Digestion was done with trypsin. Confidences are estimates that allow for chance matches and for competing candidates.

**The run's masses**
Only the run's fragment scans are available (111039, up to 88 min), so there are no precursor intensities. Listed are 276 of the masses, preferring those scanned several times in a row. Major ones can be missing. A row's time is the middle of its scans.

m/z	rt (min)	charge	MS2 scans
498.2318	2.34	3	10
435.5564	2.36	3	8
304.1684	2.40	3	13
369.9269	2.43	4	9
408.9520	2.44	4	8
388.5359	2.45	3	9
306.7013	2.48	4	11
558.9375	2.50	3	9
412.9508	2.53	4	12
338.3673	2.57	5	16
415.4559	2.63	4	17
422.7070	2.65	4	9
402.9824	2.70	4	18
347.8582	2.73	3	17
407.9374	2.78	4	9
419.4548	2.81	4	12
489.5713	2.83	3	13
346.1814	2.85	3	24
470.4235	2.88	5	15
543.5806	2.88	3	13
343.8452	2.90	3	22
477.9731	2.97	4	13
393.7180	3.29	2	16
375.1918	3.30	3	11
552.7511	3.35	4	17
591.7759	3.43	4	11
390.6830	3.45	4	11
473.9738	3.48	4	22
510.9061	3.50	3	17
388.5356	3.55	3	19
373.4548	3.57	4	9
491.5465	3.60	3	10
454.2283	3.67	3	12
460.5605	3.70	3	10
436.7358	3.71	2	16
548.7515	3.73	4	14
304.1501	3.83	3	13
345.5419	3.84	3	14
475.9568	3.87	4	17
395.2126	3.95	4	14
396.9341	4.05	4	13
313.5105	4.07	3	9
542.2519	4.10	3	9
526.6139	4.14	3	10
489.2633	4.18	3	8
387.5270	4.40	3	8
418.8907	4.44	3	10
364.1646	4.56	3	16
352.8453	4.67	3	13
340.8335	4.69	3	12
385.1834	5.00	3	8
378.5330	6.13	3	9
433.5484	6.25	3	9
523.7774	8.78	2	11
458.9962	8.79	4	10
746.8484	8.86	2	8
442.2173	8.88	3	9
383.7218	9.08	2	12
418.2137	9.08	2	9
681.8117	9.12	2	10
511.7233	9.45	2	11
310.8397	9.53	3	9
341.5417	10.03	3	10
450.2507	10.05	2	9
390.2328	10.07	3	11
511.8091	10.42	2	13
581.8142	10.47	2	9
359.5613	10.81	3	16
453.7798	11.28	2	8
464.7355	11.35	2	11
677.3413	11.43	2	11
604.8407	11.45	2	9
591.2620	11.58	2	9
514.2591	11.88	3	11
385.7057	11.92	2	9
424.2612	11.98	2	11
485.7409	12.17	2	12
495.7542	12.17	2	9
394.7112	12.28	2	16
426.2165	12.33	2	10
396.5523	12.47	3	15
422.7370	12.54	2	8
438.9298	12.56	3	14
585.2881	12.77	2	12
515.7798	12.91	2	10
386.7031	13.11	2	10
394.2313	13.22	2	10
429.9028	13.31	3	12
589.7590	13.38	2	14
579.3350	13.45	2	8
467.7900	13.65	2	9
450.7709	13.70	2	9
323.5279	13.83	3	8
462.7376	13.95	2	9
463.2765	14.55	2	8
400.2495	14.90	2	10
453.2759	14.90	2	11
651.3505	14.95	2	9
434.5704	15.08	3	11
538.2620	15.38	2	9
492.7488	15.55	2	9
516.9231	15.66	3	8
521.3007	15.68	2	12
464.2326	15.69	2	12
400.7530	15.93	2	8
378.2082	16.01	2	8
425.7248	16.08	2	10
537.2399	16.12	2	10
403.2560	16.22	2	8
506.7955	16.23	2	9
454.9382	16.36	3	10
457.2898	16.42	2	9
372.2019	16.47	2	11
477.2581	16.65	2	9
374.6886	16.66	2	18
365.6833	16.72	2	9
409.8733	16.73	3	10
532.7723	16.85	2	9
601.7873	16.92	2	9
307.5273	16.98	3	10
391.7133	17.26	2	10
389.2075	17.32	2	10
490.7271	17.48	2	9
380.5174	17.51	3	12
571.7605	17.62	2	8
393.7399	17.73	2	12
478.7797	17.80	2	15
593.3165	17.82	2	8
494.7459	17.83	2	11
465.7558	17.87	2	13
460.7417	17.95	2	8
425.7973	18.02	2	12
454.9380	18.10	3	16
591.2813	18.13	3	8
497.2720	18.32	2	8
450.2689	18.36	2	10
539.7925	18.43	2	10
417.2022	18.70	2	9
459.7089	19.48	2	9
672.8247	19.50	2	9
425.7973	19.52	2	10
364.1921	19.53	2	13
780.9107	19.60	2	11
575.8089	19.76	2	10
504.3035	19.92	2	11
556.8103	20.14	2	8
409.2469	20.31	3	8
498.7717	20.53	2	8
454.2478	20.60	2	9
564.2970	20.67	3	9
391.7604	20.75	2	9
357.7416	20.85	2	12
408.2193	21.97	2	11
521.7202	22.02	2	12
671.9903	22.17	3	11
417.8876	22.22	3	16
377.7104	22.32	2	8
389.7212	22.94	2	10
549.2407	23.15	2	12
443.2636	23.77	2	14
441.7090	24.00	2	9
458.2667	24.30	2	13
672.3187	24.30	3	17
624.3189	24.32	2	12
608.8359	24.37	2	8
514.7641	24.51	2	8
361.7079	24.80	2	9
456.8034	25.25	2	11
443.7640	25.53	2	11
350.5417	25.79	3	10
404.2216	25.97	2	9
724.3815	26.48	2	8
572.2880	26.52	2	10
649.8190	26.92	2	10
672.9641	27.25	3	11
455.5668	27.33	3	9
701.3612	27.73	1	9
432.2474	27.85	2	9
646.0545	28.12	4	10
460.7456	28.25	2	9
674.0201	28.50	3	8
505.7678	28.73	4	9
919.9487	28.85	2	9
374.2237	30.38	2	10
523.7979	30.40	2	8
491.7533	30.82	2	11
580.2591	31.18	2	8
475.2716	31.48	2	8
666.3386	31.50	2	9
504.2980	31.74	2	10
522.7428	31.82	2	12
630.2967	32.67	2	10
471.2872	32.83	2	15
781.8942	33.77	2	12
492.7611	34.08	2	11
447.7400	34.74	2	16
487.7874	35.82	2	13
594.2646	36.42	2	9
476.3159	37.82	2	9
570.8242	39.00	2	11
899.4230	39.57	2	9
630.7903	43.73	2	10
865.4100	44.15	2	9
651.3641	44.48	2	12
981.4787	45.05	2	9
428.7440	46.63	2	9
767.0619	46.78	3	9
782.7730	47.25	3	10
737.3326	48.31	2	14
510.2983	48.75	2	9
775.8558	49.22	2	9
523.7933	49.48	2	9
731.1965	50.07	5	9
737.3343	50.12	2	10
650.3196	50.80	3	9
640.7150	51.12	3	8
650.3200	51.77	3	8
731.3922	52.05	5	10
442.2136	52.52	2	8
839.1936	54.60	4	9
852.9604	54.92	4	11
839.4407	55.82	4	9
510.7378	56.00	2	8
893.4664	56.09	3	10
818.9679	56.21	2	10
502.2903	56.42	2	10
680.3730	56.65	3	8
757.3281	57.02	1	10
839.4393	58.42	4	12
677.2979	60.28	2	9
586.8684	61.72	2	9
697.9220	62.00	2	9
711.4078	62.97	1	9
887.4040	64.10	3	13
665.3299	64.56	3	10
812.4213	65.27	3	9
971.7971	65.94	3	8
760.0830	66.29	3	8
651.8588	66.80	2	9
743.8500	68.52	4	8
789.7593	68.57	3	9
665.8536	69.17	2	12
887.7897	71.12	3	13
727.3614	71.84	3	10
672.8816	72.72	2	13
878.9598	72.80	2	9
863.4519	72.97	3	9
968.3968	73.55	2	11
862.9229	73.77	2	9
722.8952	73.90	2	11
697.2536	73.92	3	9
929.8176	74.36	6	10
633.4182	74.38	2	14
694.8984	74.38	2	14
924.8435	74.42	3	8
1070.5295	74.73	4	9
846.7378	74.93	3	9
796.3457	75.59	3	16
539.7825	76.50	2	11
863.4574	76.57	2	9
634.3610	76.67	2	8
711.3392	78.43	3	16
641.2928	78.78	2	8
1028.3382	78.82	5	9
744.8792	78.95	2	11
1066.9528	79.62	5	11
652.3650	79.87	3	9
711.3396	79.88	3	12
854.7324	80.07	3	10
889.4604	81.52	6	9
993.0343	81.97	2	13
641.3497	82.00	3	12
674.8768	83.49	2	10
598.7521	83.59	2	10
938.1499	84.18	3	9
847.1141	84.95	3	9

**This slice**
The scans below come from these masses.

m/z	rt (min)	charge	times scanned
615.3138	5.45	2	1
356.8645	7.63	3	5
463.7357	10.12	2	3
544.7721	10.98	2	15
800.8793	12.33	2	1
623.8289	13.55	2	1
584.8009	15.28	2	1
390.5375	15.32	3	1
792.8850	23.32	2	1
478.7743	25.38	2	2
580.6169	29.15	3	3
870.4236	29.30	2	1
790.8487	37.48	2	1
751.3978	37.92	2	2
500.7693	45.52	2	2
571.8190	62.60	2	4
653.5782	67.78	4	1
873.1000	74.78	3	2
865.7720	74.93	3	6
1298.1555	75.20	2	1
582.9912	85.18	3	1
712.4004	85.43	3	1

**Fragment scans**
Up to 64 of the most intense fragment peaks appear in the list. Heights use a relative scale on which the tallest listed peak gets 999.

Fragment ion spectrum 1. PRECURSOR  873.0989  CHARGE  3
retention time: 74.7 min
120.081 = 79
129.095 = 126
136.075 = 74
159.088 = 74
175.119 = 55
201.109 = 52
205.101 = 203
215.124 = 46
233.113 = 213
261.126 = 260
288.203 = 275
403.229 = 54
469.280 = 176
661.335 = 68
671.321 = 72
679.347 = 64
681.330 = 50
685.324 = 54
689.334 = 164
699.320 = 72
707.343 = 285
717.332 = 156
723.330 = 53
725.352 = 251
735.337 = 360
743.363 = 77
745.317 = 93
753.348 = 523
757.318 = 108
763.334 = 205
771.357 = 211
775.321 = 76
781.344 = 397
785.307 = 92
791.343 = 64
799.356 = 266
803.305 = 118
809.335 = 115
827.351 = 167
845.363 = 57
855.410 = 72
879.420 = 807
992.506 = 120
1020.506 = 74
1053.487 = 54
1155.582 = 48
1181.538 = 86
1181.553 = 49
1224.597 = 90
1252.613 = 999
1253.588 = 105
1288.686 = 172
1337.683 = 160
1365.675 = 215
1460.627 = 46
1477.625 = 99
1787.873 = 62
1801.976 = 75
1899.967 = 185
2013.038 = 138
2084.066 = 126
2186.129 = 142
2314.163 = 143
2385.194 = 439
Proposed peptides:
1. TMAETALIAEQAIPYIPTYDDLR plus a sodium ion in place of a proton (+21.982 Da), site not determined	highly likely, 90%
Annotation:
  1252.613 y10
  879.420 y7
  2385.194 y21
  288.203 y2
  1365.675 b13
  205.101 a2
  1899.967 y16
  1337.683 a13
  2314.163 y20
  2013.038 y17
  2084.066 y18
  992.506 y8
  136.075 imm Y
  175.119 y1
  1053.487 b10
  403.229 y3
  681.330 y5
  1181.553 b11
  1155.582 y9

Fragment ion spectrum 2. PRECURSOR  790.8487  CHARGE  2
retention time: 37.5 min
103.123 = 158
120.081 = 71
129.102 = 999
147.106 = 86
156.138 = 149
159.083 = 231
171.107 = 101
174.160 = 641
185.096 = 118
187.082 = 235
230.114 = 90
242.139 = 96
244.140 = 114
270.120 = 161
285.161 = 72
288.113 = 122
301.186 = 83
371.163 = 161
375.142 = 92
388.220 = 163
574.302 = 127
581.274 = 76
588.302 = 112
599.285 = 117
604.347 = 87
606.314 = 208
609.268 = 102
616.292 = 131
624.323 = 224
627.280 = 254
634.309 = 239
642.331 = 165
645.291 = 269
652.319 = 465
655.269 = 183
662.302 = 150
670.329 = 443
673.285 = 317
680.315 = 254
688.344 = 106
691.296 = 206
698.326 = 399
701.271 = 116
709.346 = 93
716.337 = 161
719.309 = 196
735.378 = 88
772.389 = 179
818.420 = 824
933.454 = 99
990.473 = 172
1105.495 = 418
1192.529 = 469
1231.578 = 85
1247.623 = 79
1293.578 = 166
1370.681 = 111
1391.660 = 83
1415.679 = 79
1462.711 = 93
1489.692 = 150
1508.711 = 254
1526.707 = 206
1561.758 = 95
Proposed peptides:
1. DATTSN(+0.98)GDPFWSGPK	almost certain, 99%
Annotation:
  129.102 y1-H2O
  818.420 y7
  1192.529 y11
  1105.495 y10
  990.473 y9
  1293.578 y12
  388.220 y4
  371.163 b4-H2O
  574.302 y5
  933.454 y8
  301.186 y3
  120.081 imm F

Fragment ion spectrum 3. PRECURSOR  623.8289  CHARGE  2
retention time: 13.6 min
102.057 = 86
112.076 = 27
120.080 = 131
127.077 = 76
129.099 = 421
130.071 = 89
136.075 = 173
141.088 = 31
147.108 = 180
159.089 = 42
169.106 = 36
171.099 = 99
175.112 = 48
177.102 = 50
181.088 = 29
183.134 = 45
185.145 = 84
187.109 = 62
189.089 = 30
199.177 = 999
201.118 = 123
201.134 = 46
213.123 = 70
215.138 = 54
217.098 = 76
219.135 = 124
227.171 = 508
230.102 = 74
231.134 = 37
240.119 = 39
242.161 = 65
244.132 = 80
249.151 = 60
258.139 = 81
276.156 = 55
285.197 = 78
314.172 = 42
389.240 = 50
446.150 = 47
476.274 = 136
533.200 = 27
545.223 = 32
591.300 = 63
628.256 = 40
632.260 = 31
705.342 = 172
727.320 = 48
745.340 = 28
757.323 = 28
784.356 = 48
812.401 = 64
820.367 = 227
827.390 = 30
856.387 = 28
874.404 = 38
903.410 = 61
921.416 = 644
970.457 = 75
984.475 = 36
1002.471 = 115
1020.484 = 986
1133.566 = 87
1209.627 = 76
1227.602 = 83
Proposed peptides:
1. IIVTDNDSIEK	almost certain, 99%
Annotation:
  199.177 a2
  1020.484 y9
  921.416 y8
  227.171 b2
  820.367 y7
  705.342 y6
  476.274 y4
  1002.471 y9-H2O
  1133.566 y10
  591.300 y5
  903.410 y8-H2O
  276.156 y2
  389.240 y3
  446.150 int(TDND)

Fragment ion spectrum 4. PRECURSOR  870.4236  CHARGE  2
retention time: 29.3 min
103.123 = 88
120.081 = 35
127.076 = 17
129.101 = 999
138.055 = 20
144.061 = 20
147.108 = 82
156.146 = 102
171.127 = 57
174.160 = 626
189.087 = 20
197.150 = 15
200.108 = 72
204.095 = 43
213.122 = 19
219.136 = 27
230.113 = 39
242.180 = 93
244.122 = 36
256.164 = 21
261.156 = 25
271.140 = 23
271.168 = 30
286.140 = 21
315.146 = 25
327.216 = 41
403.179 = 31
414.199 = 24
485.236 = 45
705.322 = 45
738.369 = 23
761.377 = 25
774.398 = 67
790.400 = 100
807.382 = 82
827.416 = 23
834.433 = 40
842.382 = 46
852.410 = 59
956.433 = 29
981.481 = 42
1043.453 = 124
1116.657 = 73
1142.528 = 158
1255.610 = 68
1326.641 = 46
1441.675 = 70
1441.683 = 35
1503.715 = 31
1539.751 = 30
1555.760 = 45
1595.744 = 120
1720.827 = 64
Proposed peptides:
1. AGAVDAIVSNHWEEGGK	almost certain, 99%
Annotation:
  129.101 y1-H2O
  1142.528 y10
  1043.453 y9
  1441.675 y13
  1255.610 y11
  842.382 y7
  1326.641 y12
  485.236 b6
  705.322 y6
  956.433 y8
  261.156 y3
  414.199 b5

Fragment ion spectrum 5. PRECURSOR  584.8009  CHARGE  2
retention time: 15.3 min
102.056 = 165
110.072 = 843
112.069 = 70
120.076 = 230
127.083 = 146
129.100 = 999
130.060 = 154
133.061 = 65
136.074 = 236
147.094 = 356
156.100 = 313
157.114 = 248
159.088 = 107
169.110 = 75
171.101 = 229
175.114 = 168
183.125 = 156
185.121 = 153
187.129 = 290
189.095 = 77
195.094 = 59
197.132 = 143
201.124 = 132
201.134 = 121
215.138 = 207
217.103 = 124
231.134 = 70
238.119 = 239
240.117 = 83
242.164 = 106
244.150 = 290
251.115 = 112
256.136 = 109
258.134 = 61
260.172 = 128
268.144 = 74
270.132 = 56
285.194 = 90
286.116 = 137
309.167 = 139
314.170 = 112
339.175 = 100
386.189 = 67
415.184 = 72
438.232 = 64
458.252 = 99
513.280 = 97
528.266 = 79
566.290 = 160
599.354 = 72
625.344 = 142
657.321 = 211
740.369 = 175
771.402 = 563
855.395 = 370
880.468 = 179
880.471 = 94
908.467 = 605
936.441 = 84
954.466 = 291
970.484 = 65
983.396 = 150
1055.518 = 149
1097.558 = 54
Proposed peptides:
1. ITVDDALEHR	almost certain, 99%
Annotation:
  110.072 imm H
  855.395 y7
  954.466 y8
  215.138 b2
  740.369 y6
  102.056 imm E
  1055.518 y9
  197.132 b2-H2O
  625.344 y5
  314.170 int(ALE)
  936.441 y8-H2O
  528.266 y9^2+
  415.184 int(DDAL)

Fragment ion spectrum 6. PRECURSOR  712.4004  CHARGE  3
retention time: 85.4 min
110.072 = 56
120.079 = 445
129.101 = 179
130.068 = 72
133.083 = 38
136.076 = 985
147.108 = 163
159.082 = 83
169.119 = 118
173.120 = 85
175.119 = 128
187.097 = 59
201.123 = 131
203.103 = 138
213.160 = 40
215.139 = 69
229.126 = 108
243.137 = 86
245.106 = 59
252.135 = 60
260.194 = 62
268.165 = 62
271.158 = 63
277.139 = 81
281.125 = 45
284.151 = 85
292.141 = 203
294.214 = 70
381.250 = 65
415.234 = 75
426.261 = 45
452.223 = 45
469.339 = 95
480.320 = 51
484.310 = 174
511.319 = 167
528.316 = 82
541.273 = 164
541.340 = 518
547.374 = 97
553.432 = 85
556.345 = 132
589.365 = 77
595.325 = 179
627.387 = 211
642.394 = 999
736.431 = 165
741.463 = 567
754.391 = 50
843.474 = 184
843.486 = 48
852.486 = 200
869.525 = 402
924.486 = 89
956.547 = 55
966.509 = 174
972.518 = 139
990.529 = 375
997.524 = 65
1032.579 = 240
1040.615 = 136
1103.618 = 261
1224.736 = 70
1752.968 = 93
Proposed peptides:
1. FPAVLVFSEIYQVTGPVLR	almost certain, 99%
Annotation:
  642.394 y6
  136.076 imm Y
  741.463 y7
  541.340 y5
  120.079 imm F
  869.525 y8
  990.529 b9
  1103.618 b10
  1032.579 y9
  627.387 b6
  852.486 y8-NH3
  843.474 b8-H2O
  972.518 b9-H2O
  201.123 int(VT)
  175.119 y1
  528.316 b5
  415.234 b4
  381.250 int(PAVL)
  268.165 int(PAV)
  480.320 int(PAVLV)
  426.261 y8-H2O^2+
  213.160 int(VL)

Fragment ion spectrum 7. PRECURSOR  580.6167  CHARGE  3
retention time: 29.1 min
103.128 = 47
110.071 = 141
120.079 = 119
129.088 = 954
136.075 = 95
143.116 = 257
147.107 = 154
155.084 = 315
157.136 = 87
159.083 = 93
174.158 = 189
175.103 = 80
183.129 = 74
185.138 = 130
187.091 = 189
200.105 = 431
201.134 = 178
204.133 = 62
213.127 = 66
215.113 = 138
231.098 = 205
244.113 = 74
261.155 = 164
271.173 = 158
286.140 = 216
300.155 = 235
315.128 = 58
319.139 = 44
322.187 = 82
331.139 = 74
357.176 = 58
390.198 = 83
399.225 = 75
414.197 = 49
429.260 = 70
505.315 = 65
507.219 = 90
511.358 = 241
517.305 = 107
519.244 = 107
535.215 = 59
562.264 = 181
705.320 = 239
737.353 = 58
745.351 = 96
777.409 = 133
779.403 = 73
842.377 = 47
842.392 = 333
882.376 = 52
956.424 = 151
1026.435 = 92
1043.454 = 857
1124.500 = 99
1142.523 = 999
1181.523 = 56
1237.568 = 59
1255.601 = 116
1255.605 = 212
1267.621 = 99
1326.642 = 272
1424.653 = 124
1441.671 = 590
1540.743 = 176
The same neutral mass as scan 4, in a different charge state and at about the same time. The peaks in common include scan 4's y6, y7, y8, y9, y10, y11, y12 and y13.
Proposed peptides:
1. AGAVDAIVSNHWEEGGK	almost certain, 99%
Annotation:
  1142.523 y10
  1043.454 y9
  1441.671 y13
  200.105 b3
  1326.642 y12
  705.320 y6
  300.155 int(DAI)
  286.140 int(AVD)
  1255.605 y11
  187.091 y4-NH3^2+
  1540.743 y14
  261.155 y3
  956.424 y8
  110.071 imm H
  1424.653 y13-NH3
  519.244 y5
  1124.500 y10-H2O
  1026.435 y9-NH3
  390.198 y4
  399.225 int(VDAI)
  204.133 y2
  357.176 int(AVDA)
  414.197 b5
  842.377 y7

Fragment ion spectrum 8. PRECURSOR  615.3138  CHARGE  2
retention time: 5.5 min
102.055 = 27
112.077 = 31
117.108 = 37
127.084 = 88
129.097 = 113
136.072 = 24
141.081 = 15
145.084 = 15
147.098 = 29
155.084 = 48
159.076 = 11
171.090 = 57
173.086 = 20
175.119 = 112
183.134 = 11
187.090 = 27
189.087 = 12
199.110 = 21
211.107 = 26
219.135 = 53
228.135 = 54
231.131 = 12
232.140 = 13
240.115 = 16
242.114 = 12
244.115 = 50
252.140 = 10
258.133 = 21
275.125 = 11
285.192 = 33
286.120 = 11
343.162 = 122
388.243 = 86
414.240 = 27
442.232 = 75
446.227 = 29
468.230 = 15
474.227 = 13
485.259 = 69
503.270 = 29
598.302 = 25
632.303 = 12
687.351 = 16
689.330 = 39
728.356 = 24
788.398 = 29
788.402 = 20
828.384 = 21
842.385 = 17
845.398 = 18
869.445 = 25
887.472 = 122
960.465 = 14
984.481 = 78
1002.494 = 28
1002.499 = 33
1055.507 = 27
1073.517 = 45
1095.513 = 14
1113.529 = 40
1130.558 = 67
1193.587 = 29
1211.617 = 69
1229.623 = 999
Proposed peptides:
1. VQDVVGEN(+0.98)GRR	almost certain, 98%
Annotation:
  1229.623 parent
  343.162 b3
  887.472 y8
  175.119 y1
  388.243 y3
  984.481 y9-H2O
  442.232 b4
  485.259 y4-H2O
  1130.558 y10
  228.135 b2
  1113.529 y10-NH3
  689.330 y6
  503.270 y4
  1002.494 y9
  1055.507 b10
  102.055 imm E
  211.107 b2-NH3
  869.445 y8-H2O
  788.402 y7
  842.385 b8
  632.303 y5

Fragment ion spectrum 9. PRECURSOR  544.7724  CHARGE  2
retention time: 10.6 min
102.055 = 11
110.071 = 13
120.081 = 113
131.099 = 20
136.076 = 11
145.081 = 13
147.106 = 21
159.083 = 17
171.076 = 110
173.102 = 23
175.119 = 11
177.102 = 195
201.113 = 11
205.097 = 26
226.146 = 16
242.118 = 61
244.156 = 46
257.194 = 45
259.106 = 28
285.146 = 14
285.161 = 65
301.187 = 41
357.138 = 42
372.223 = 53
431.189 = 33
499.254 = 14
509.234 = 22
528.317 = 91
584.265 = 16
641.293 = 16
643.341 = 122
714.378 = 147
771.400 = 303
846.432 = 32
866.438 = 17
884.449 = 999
Proposed peptides: not identified

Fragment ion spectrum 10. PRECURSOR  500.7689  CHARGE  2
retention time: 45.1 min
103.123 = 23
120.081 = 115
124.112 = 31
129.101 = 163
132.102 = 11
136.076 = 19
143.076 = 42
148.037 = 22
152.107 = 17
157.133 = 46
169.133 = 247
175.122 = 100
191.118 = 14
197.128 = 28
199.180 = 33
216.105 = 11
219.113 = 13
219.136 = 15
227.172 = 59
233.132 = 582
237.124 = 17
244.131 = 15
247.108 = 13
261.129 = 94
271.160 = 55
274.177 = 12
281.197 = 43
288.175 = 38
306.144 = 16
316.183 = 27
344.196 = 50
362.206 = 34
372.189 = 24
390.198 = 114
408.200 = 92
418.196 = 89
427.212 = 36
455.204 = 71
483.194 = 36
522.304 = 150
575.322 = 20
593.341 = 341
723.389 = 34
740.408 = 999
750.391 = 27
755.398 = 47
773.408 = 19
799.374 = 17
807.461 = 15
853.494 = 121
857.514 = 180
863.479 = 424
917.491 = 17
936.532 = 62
Proposed peptides:
1. M(+15.99)IFASFIR	almost certain, 99%
Annotation:
  740.408 y6
  233.132 a2
  593.341 y5
  522.304 y4
  853.494 y7
  120.081 imm F
  175.122 y1
  261.129 b2
  408.200 b3
  344.196 b3-CH4SO
  723.389 y6-NH3
  197.128 b2-CH4SO
  306.144 int(FAS)
  191.118 int(FA-CO)
  219.113 int(FA)

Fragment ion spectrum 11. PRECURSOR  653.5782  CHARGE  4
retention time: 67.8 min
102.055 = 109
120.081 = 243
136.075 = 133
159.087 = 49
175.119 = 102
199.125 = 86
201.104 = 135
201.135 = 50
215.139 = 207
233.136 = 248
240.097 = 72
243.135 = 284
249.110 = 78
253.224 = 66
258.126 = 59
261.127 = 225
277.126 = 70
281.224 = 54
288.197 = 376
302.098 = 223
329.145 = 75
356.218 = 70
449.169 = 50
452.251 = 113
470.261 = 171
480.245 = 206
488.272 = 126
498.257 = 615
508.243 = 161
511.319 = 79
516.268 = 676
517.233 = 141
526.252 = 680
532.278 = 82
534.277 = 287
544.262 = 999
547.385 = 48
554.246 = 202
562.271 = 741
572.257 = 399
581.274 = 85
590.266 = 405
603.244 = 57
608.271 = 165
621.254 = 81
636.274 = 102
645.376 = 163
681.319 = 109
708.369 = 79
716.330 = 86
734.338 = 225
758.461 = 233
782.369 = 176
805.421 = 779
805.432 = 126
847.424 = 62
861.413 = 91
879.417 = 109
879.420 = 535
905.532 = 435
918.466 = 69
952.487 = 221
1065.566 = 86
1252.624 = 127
Relative to scan 1, this peptide measures about 5.99 Da lighter. The peaks in common include that scan's y1, y5, y7 and y10.
Proposed peptides:
1. TM(+15.99)AETALIAEQAIPYIPTYDDLR	highly likely, 90%
Annotation:
  879.420 y7
  734.338 b7
  782.369 y6
  136.075 imm Y
  1252.624 y10
  102.055 imm E
  681.319 y5
  175.119 y1
  861.413 y7-H2O
  716.330 b7-H2O
  621.254 b6
  918.466 b9
  847.424 b8
  603.244 b6-H2O
  449.169 b4

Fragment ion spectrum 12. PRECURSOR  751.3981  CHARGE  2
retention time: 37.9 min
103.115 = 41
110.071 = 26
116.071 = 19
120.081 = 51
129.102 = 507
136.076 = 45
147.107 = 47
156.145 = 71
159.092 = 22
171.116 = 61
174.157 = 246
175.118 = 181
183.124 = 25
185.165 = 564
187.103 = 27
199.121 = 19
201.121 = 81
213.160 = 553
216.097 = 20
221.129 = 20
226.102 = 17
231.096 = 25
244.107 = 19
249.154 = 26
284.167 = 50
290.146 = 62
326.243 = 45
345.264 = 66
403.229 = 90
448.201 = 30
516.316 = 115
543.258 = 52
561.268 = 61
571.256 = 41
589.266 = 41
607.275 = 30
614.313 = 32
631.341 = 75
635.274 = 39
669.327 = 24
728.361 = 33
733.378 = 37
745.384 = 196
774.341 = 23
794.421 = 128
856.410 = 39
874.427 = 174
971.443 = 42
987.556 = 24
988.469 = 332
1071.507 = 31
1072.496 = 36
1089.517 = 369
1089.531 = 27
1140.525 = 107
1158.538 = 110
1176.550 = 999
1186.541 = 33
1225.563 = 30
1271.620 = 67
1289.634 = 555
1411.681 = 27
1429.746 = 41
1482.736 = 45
Proposed peptides:
1. LVISTNENDILDR	almost certain, 99%
Annotation:
  1176.550 y10
  185.165 a2
  1289.634 y11
  213.160 b2
  1089.517 y9
  988.469 y8
  745.384 y6
  175.118 y1
  874.427 y7
  516.316 y4
  1158.538 y10-H2O
  403.229 y3
  201.121 int(IS)
  631.341 y5
  1271.620 y11-H2O
  290.146 y2
  326.243 b3
  971.443 y8-NH3
  856.410 y7-H2O
  1072.496 y9-NH3
  728.361 y6-NH3
  614.313 y5-NH3
  1071.507 y9-H2O
  216.097 int(TN)

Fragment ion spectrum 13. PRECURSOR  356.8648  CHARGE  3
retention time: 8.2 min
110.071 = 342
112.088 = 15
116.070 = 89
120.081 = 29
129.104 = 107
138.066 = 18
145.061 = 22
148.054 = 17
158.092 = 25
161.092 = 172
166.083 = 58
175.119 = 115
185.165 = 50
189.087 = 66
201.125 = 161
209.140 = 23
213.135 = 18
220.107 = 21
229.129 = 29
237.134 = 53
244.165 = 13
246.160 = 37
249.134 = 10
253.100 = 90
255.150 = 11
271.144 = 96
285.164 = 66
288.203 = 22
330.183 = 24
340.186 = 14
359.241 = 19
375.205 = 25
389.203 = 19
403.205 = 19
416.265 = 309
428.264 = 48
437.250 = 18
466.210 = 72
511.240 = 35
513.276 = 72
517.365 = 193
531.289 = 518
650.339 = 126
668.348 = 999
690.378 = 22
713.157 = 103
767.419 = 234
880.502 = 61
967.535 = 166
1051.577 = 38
Proposed peptides:
1. TSLVHDGLAR	almost certain, 99%
Annotation:
  668.348 y6
  531.289 y5
  110.071 imm H
  416.265 y4
  767.419 y7
  161.092 a2
  967.535 y9
  201.125 int(SL)
  650.339 y6-H2O
  175.119 y1
  513.276 y5-H2O
  189.087 b2
  880.502 y8
  237.134 int(VH)
  246.160 y2
  229.129 y2-NH3
  375.205 y7-H2O^2+
  158.092 y1-NH3
  209.140 int(VH-CO)
  359.241 y3
  437.250 int(SLVH)
  112.088 imm R-NH3

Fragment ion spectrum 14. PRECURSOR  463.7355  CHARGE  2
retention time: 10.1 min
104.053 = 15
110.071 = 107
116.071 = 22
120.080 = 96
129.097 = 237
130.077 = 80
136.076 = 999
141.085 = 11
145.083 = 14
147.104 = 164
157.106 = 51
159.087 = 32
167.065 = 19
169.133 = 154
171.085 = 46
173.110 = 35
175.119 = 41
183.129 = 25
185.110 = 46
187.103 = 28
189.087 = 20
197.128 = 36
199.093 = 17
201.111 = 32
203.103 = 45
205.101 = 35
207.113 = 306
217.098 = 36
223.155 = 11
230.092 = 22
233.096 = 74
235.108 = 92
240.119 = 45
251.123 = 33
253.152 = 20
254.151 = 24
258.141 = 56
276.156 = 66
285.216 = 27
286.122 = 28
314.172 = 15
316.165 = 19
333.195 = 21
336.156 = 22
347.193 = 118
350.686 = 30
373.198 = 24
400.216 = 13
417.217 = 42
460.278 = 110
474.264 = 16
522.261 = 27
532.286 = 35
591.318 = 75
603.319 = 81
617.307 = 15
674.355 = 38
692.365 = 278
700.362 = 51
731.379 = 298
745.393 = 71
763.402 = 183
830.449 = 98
Proposed peptides:
1. YATMLAEK	almost certain, 99%
Annotation:
  136.076 imm Y
  207.113 a2
  692.365 y6
  763.402 y7
  347.193 y3
  460.278 y4
  235.108 b2
  591.318 y5
  233.096 int(TM)
  745.393 y7-H2O
  276.156 y2
  417.217 int(ATML)
  674.355 y6-H2O
  217.098 b2-H2O
  205.101 int(TM-CO)
  373.198 y7-H2O^2+
  336.156 b3
  314.172 int(LAE)
  104.053 imm M

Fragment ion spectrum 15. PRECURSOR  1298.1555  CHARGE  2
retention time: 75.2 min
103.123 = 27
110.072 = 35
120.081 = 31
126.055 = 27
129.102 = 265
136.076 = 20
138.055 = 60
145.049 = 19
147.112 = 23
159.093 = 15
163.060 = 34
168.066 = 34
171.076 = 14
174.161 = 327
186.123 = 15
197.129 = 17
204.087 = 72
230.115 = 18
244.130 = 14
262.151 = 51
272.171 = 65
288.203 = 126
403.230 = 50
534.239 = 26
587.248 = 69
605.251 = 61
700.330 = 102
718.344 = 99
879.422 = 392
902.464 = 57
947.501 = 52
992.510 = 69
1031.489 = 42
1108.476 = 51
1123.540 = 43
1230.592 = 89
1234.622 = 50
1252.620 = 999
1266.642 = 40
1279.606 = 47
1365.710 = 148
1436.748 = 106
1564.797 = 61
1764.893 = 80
Relative to scan 11, this peptide measures about 15.99 Da lighter. Recurring here: scan 11's y7 and y10. Shifted by that mass: scan 11's b7 to 718.344, b9 to 902.464.
Proposed peptides:
1. TMAETALIAEQAIPYIPTYDDLR	almost certain, 99%
Annotation:
  1252.620 y10
  879.422 y7
  1365.710 y11
  288.203 y2
  1436.748 y12
  700.330 b7-H2O
  718.344 b7
  1230.592 b12
  1764.893 y15
  587.248 b6-H2O
  992.510 y8
  1564.797 y13
  605.251 b6
  902.464 b9
  403.230 y3
  1234.622 y10-H2O
  136.076 imm Y

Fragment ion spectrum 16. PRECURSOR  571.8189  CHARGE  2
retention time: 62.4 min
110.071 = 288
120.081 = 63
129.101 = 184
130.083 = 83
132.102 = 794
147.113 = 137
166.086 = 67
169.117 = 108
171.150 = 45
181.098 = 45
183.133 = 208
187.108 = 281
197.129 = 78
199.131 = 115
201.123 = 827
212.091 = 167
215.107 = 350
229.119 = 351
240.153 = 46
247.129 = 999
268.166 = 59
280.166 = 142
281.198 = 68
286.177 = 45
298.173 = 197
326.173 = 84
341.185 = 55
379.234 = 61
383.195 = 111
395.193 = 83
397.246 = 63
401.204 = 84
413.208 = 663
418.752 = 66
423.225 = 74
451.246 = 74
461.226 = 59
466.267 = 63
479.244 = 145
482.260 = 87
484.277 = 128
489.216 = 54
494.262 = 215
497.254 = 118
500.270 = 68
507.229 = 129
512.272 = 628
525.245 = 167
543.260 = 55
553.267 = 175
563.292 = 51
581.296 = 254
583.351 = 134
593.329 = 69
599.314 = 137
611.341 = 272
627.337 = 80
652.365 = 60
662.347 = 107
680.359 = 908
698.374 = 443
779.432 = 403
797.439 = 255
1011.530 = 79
Proposed peptides:
1. VPTVDVSVVDL	almost certain, 98%
Annotation:
  247.129 y2
  680.359 b7-H2O
  201.123 int(TV)
  132.102 y1
  512.272 b5
  698.374 b7
  779.432 b8-H2O
  229.119 y2-H2O
  187.108 int(VS)
  611.341 b6
  797.439 b8
  494.262 b5-H2O
  298.173 b3
  280.166 b3-H2O
  484.277 a5
  401.204 int(VDVS)
  1011.530 b10
  197.129 b2
  593.329 b6-H2O
  397.246 b4
  379.234 b4-H2O
  268.166 int(VSV-H2O)
  286.177 int(VSV)

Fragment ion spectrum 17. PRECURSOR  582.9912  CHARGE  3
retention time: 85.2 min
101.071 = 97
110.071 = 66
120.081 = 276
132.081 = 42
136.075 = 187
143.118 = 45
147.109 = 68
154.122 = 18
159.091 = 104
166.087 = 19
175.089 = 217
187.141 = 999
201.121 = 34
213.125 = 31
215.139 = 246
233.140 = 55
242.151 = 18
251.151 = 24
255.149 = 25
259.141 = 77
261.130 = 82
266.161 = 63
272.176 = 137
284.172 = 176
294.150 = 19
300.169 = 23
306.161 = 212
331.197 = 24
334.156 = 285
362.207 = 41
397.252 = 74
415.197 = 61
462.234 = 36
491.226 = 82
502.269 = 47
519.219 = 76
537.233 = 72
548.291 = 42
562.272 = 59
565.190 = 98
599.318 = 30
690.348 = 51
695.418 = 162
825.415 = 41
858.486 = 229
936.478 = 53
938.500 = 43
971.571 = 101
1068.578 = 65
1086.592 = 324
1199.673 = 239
Proposed peptides:
1. TLFWIDIYNALIHK	almost certain, 99%
Annotation:
  187.141 a2
  1086.592 y9
  334.156 int(FW)
  120.081 imm F
  215.139 b2
  1199.673 y10
  858.486 y7
  306.161 int(FW-CO)
  136.075 imm Y
  284.172 y2
  695.418 y6
  272.176 int(WI-CO)
  159.091 imm W
  971.571 y8
  397.252 y3
  110.071 imm H
  1068.578 y9-H2O
  266.161 y2-H2O
  415.197 int(WID)
  548.291 b4
  362.207 b3
  462.234 int(IYNA)
  251.151 int(IH)
  300.169 int(WI)

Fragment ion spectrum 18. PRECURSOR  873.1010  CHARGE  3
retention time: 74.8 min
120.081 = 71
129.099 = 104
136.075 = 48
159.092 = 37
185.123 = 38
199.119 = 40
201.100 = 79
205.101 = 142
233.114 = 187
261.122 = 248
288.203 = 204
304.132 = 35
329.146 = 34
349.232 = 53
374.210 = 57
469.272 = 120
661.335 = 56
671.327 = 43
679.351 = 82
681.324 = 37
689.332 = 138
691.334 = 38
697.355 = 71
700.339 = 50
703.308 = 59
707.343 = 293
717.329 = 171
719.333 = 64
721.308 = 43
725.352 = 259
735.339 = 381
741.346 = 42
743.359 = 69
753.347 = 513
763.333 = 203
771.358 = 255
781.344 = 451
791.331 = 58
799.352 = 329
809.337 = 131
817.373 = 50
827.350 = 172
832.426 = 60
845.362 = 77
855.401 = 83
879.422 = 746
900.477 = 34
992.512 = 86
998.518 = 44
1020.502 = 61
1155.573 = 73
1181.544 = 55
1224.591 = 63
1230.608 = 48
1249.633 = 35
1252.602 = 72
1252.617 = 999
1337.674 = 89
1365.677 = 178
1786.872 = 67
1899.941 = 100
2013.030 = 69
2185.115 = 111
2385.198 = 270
The same precursor as scan 1 and at about the same time. The peaks in common include scan 1's y5, y7, y8, y9, y10, y16, y17 and y21.
Proposed peptides:
1. TMAETALIAEQAIPYIPTYDDLR + a sodium ion in place of a proton (+21.982 Da) (site open)	highly likely, 90%
Annotation:
  1252.617 y10
  879.422 y7
  2385.198 y21
  288.203 y2
  1365.677 b13
  205.101 a2
  2185.115 y19
  1899.941 y16
  1337.674 a13
  992.512 y8
  1155.573 y9
  1252.602 b12
  2013.030 y17
  1786.872 y15
  1224.591 a12
  374.210 int(IPY)
  1181.544 b11
  700.339 b7-H2O
  136.075 imm Y
  998.518 y17-NH3^2+
  681.324 y5
  1249.633 y22-H2O^2+
  304.132 b3

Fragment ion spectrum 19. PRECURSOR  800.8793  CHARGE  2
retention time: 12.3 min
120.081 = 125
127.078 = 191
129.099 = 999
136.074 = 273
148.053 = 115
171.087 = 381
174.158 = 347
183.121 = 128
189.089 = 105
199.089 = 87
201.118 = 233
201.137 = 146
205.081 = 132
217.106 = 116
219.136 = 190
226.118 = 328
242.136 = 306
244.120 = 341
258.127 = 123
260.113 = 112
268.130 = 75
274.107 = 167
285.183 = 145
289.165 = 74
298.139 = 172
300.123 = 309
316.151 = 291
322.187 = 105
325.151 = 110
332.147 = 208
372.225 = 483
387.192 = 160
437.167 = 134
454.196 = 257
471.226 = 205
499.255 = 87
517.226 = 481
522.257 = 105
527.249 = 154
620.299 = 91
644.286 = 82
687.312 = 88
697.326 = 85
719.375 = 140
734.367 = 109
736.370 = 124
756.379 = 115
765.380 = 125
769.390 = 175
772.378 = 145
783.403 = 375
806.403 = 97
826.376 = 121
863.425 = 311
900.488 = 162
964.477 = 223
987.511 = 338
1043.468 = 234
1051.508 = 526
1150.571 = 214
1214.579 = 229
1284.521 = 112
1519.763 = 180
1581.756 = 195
Proposed peptides:
1. LSDAYSTGSSLM(+15.99)PQK	almost certain, 99%
Annotation:
  1051.508 y10
  372.225 y3
  987.511 y10-CH4SO
  863.425 y8
  316.151 b3
  136.074 imm Y
  1214.579 y11
  964.477 y9
  1150.571 y11-CH4SO
  298.139 b3-H2O
  387.192 b4
  719.375 y6
  437.167 int(SDAY)
  806.403 y7

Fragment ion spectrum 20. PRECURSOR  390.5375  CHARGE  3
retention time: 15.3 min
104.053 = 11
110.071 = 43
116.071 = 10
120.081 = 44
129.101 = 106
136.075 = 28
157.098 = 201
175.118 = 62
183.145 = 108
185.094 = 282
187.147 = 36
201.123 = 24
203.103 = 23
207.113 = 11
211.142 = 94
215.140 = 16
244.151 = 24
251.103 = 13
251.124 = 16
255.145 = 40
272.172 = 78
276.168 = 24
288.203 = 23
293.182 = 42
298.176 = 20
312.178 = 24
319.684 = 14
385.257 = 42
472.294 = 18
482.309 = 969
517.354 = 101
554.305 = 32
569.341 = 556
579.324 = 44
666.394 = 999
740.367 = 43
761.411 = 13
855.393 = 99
Proposed peptides:
1. ITVDDALEHR at M+1	highly likely, 90%
Annotation:
  855.393 y7
  175.118 y1
  110.071 imm H
  740.367 y6
  187.147 a2
  554.305 y4
  312.178 y2
  215.140 b2

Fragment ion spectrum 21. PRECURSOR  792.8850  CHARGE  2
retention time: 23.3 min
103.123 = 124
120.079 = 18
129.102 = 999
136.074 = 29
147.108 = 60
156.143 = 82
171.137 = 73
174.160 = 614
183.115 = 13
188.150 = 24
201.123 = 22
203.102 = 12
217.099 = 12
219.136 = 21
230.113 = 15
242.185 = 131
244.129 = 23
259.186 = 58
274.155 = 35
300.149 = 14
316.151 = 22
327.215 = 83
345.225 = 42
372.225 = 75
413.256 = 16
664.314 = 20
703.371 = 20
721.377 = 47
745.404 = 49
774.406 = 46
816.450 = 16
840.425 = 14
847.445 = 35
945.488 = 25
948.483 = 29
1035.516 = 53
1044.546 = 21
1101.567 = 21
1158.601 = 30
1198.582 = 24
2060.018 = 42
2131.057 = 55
Compared with scan 19, this peptide measures about 15.99 Da lighter. The peaks in common include that scan's b3 and y3. Moved by the same mass: that scan's y9 to 948.483, y10 to 1035.516, y11 to 1198.582.
Proposed peptides:
1. LSDAYSTGSSLMPQK	highly likely, 90%
Annotation:
  129.102 y1-H2O
  372.225 y3
  1035.516 y10
  136.074 imm Y
  948.483 y9
  1198.582 y11
  316.151 b3
  201.123 b2
  183.115 b2-H2O

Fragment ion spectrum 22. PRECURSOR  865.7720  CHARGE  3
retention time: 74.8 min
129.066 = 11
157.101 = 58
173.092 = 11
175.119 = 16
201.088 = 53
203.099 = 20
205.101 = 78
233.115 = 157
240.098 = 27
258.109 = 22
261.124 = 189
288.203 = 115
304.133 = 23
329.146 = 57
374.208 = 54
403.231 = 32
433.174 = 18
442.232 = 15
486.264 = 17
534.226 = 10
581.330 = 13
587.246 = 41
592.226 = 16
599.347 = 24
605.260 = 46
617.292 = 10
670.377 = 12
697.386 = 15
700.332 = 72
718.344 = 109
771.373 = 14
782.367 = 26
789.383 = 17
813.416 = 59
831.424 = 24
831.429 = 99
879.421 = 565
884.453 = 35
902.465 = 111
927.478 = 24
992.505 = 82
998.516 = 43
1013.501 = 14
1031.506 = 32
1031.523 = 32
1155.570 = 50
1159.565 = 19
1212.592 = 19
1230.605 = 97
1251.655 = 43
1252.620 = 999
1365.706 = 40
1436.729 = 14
Same neutral mass as scan 15, in a different charge state and at about the same time. Shared peaks include that scan's b12, y2, y3, y7, y8, y10, y11 and y12.
Proposed peptides:
1. TMAETALIAEQAIPYIPTYDDLR	almost certain, 99%
Annotation:
  1252.620 y10
  879.421 y7
  261.124 int(PY)
  288.203 y2
  902.465 b9
  718.344 b7
  831.429 b8
  1230.605 b12
  992.505 y8
  205.101 a2
  700.332 b7-H2O
  813.416 b8-H2O
  329.146 int(AEQ)
  374.208 int(IPY)
  201.088 int(AE)
  1155.570 y9
  605.260 b6
  587.246 b6-H2O
  1365.706 y11
  884.453 b9-H2O
  1031.506 b10
  403.231 y3
  240.098 int(EQ-H2O)
  782.367 y6
  304.133 b3
  258.109 int(EQ)
  1159.565 b11
  1212.592 b12-H2O
  433.174 b4
  592.226 int(PTYDD)
  175.119 y1
  442.232 int(IAEQ)
  1436.729 y12
  1013.501 b10-H2O
  173.092 int(TA)
  534.226 b5

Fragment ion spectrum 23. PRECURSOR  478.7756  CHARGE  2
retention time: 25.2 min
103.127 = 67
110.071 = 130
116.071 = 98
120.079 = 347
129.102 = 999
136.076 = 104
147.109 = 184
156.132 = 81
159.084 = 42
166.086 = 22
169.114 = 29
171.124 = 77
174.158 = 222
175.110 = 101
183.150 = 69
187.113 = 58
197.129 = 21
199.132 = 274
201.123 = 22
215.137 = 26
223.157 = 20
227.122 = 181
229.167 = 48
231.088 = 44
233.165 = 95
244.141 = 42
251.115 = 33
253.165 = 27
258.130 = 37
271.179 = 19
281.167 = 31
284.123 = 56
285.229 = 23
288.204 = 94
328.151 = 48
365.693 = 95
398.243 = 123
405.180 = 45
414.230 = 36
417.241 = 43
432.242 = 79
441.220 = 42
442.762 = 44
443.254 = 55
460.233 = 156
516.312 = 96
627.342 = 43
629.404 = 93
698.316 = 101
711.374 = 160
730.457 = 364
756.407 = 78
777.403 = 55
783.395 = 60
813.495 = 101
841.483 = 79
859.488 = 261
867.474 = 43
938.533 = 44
Proposed peptides:
1. PETLVELR	almost certain, 99%
Annotation:
  730.457 y6
  859.488 y7
  516.312 y4
  288.204 y2
  629.404 y5
  841.483 y7-H2O
  328.151 b3
  417.241 y3
  271.179 y2-NH3

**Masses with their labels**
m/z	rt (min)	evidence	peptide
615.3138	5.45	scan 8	VQDVVGEN(+0.98)GRR
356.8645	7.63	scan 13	TSLVHDGLAR
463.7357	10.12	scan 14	YATMLAEK
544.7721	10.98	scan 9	unassigned
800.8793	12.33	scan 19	LSDAYSTGSSLM(+15.99)PQK
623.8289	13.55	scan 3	IIVTDNDSIEK
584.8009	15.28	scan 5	ITVDDALEHR
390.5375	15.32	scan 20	ITVDDALEHR at M+1
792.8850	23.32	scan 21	LSDAYSTGSSLMPQK
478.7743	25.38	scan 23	PETLVELR
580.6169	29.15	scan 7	AGAVDAIVSNHWEEGGK
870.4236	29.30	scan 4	AGAVDAIVSNHWEEGGK
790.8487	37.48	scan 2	DATTSN(+0.98)GDPFWSGPK
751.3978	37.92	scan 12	LVISTNENDILDR
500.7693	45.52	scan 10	M(+15.99)IFASFIR
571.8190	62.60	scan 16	VPTVDVSVVDL
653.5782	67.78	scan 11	TM(+15.99)AETALIAEQAIPYIPTYDDLR
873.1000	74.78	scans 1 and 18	TMAETALIAEQAIPYIPTYDDLR, carrying a sodium ion in place of a proton (+21.982 Da) at an undetermined site
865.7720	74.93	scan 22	TMAETALIAEQAIPYIPTYDDLR
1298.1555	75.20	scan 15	TMAETALIAEQAIPYIPTYDDLR
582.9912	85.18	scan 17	TLFWIDIYNALIHK
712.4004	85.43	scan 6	FPAVLVFSEIYQVTGPVLR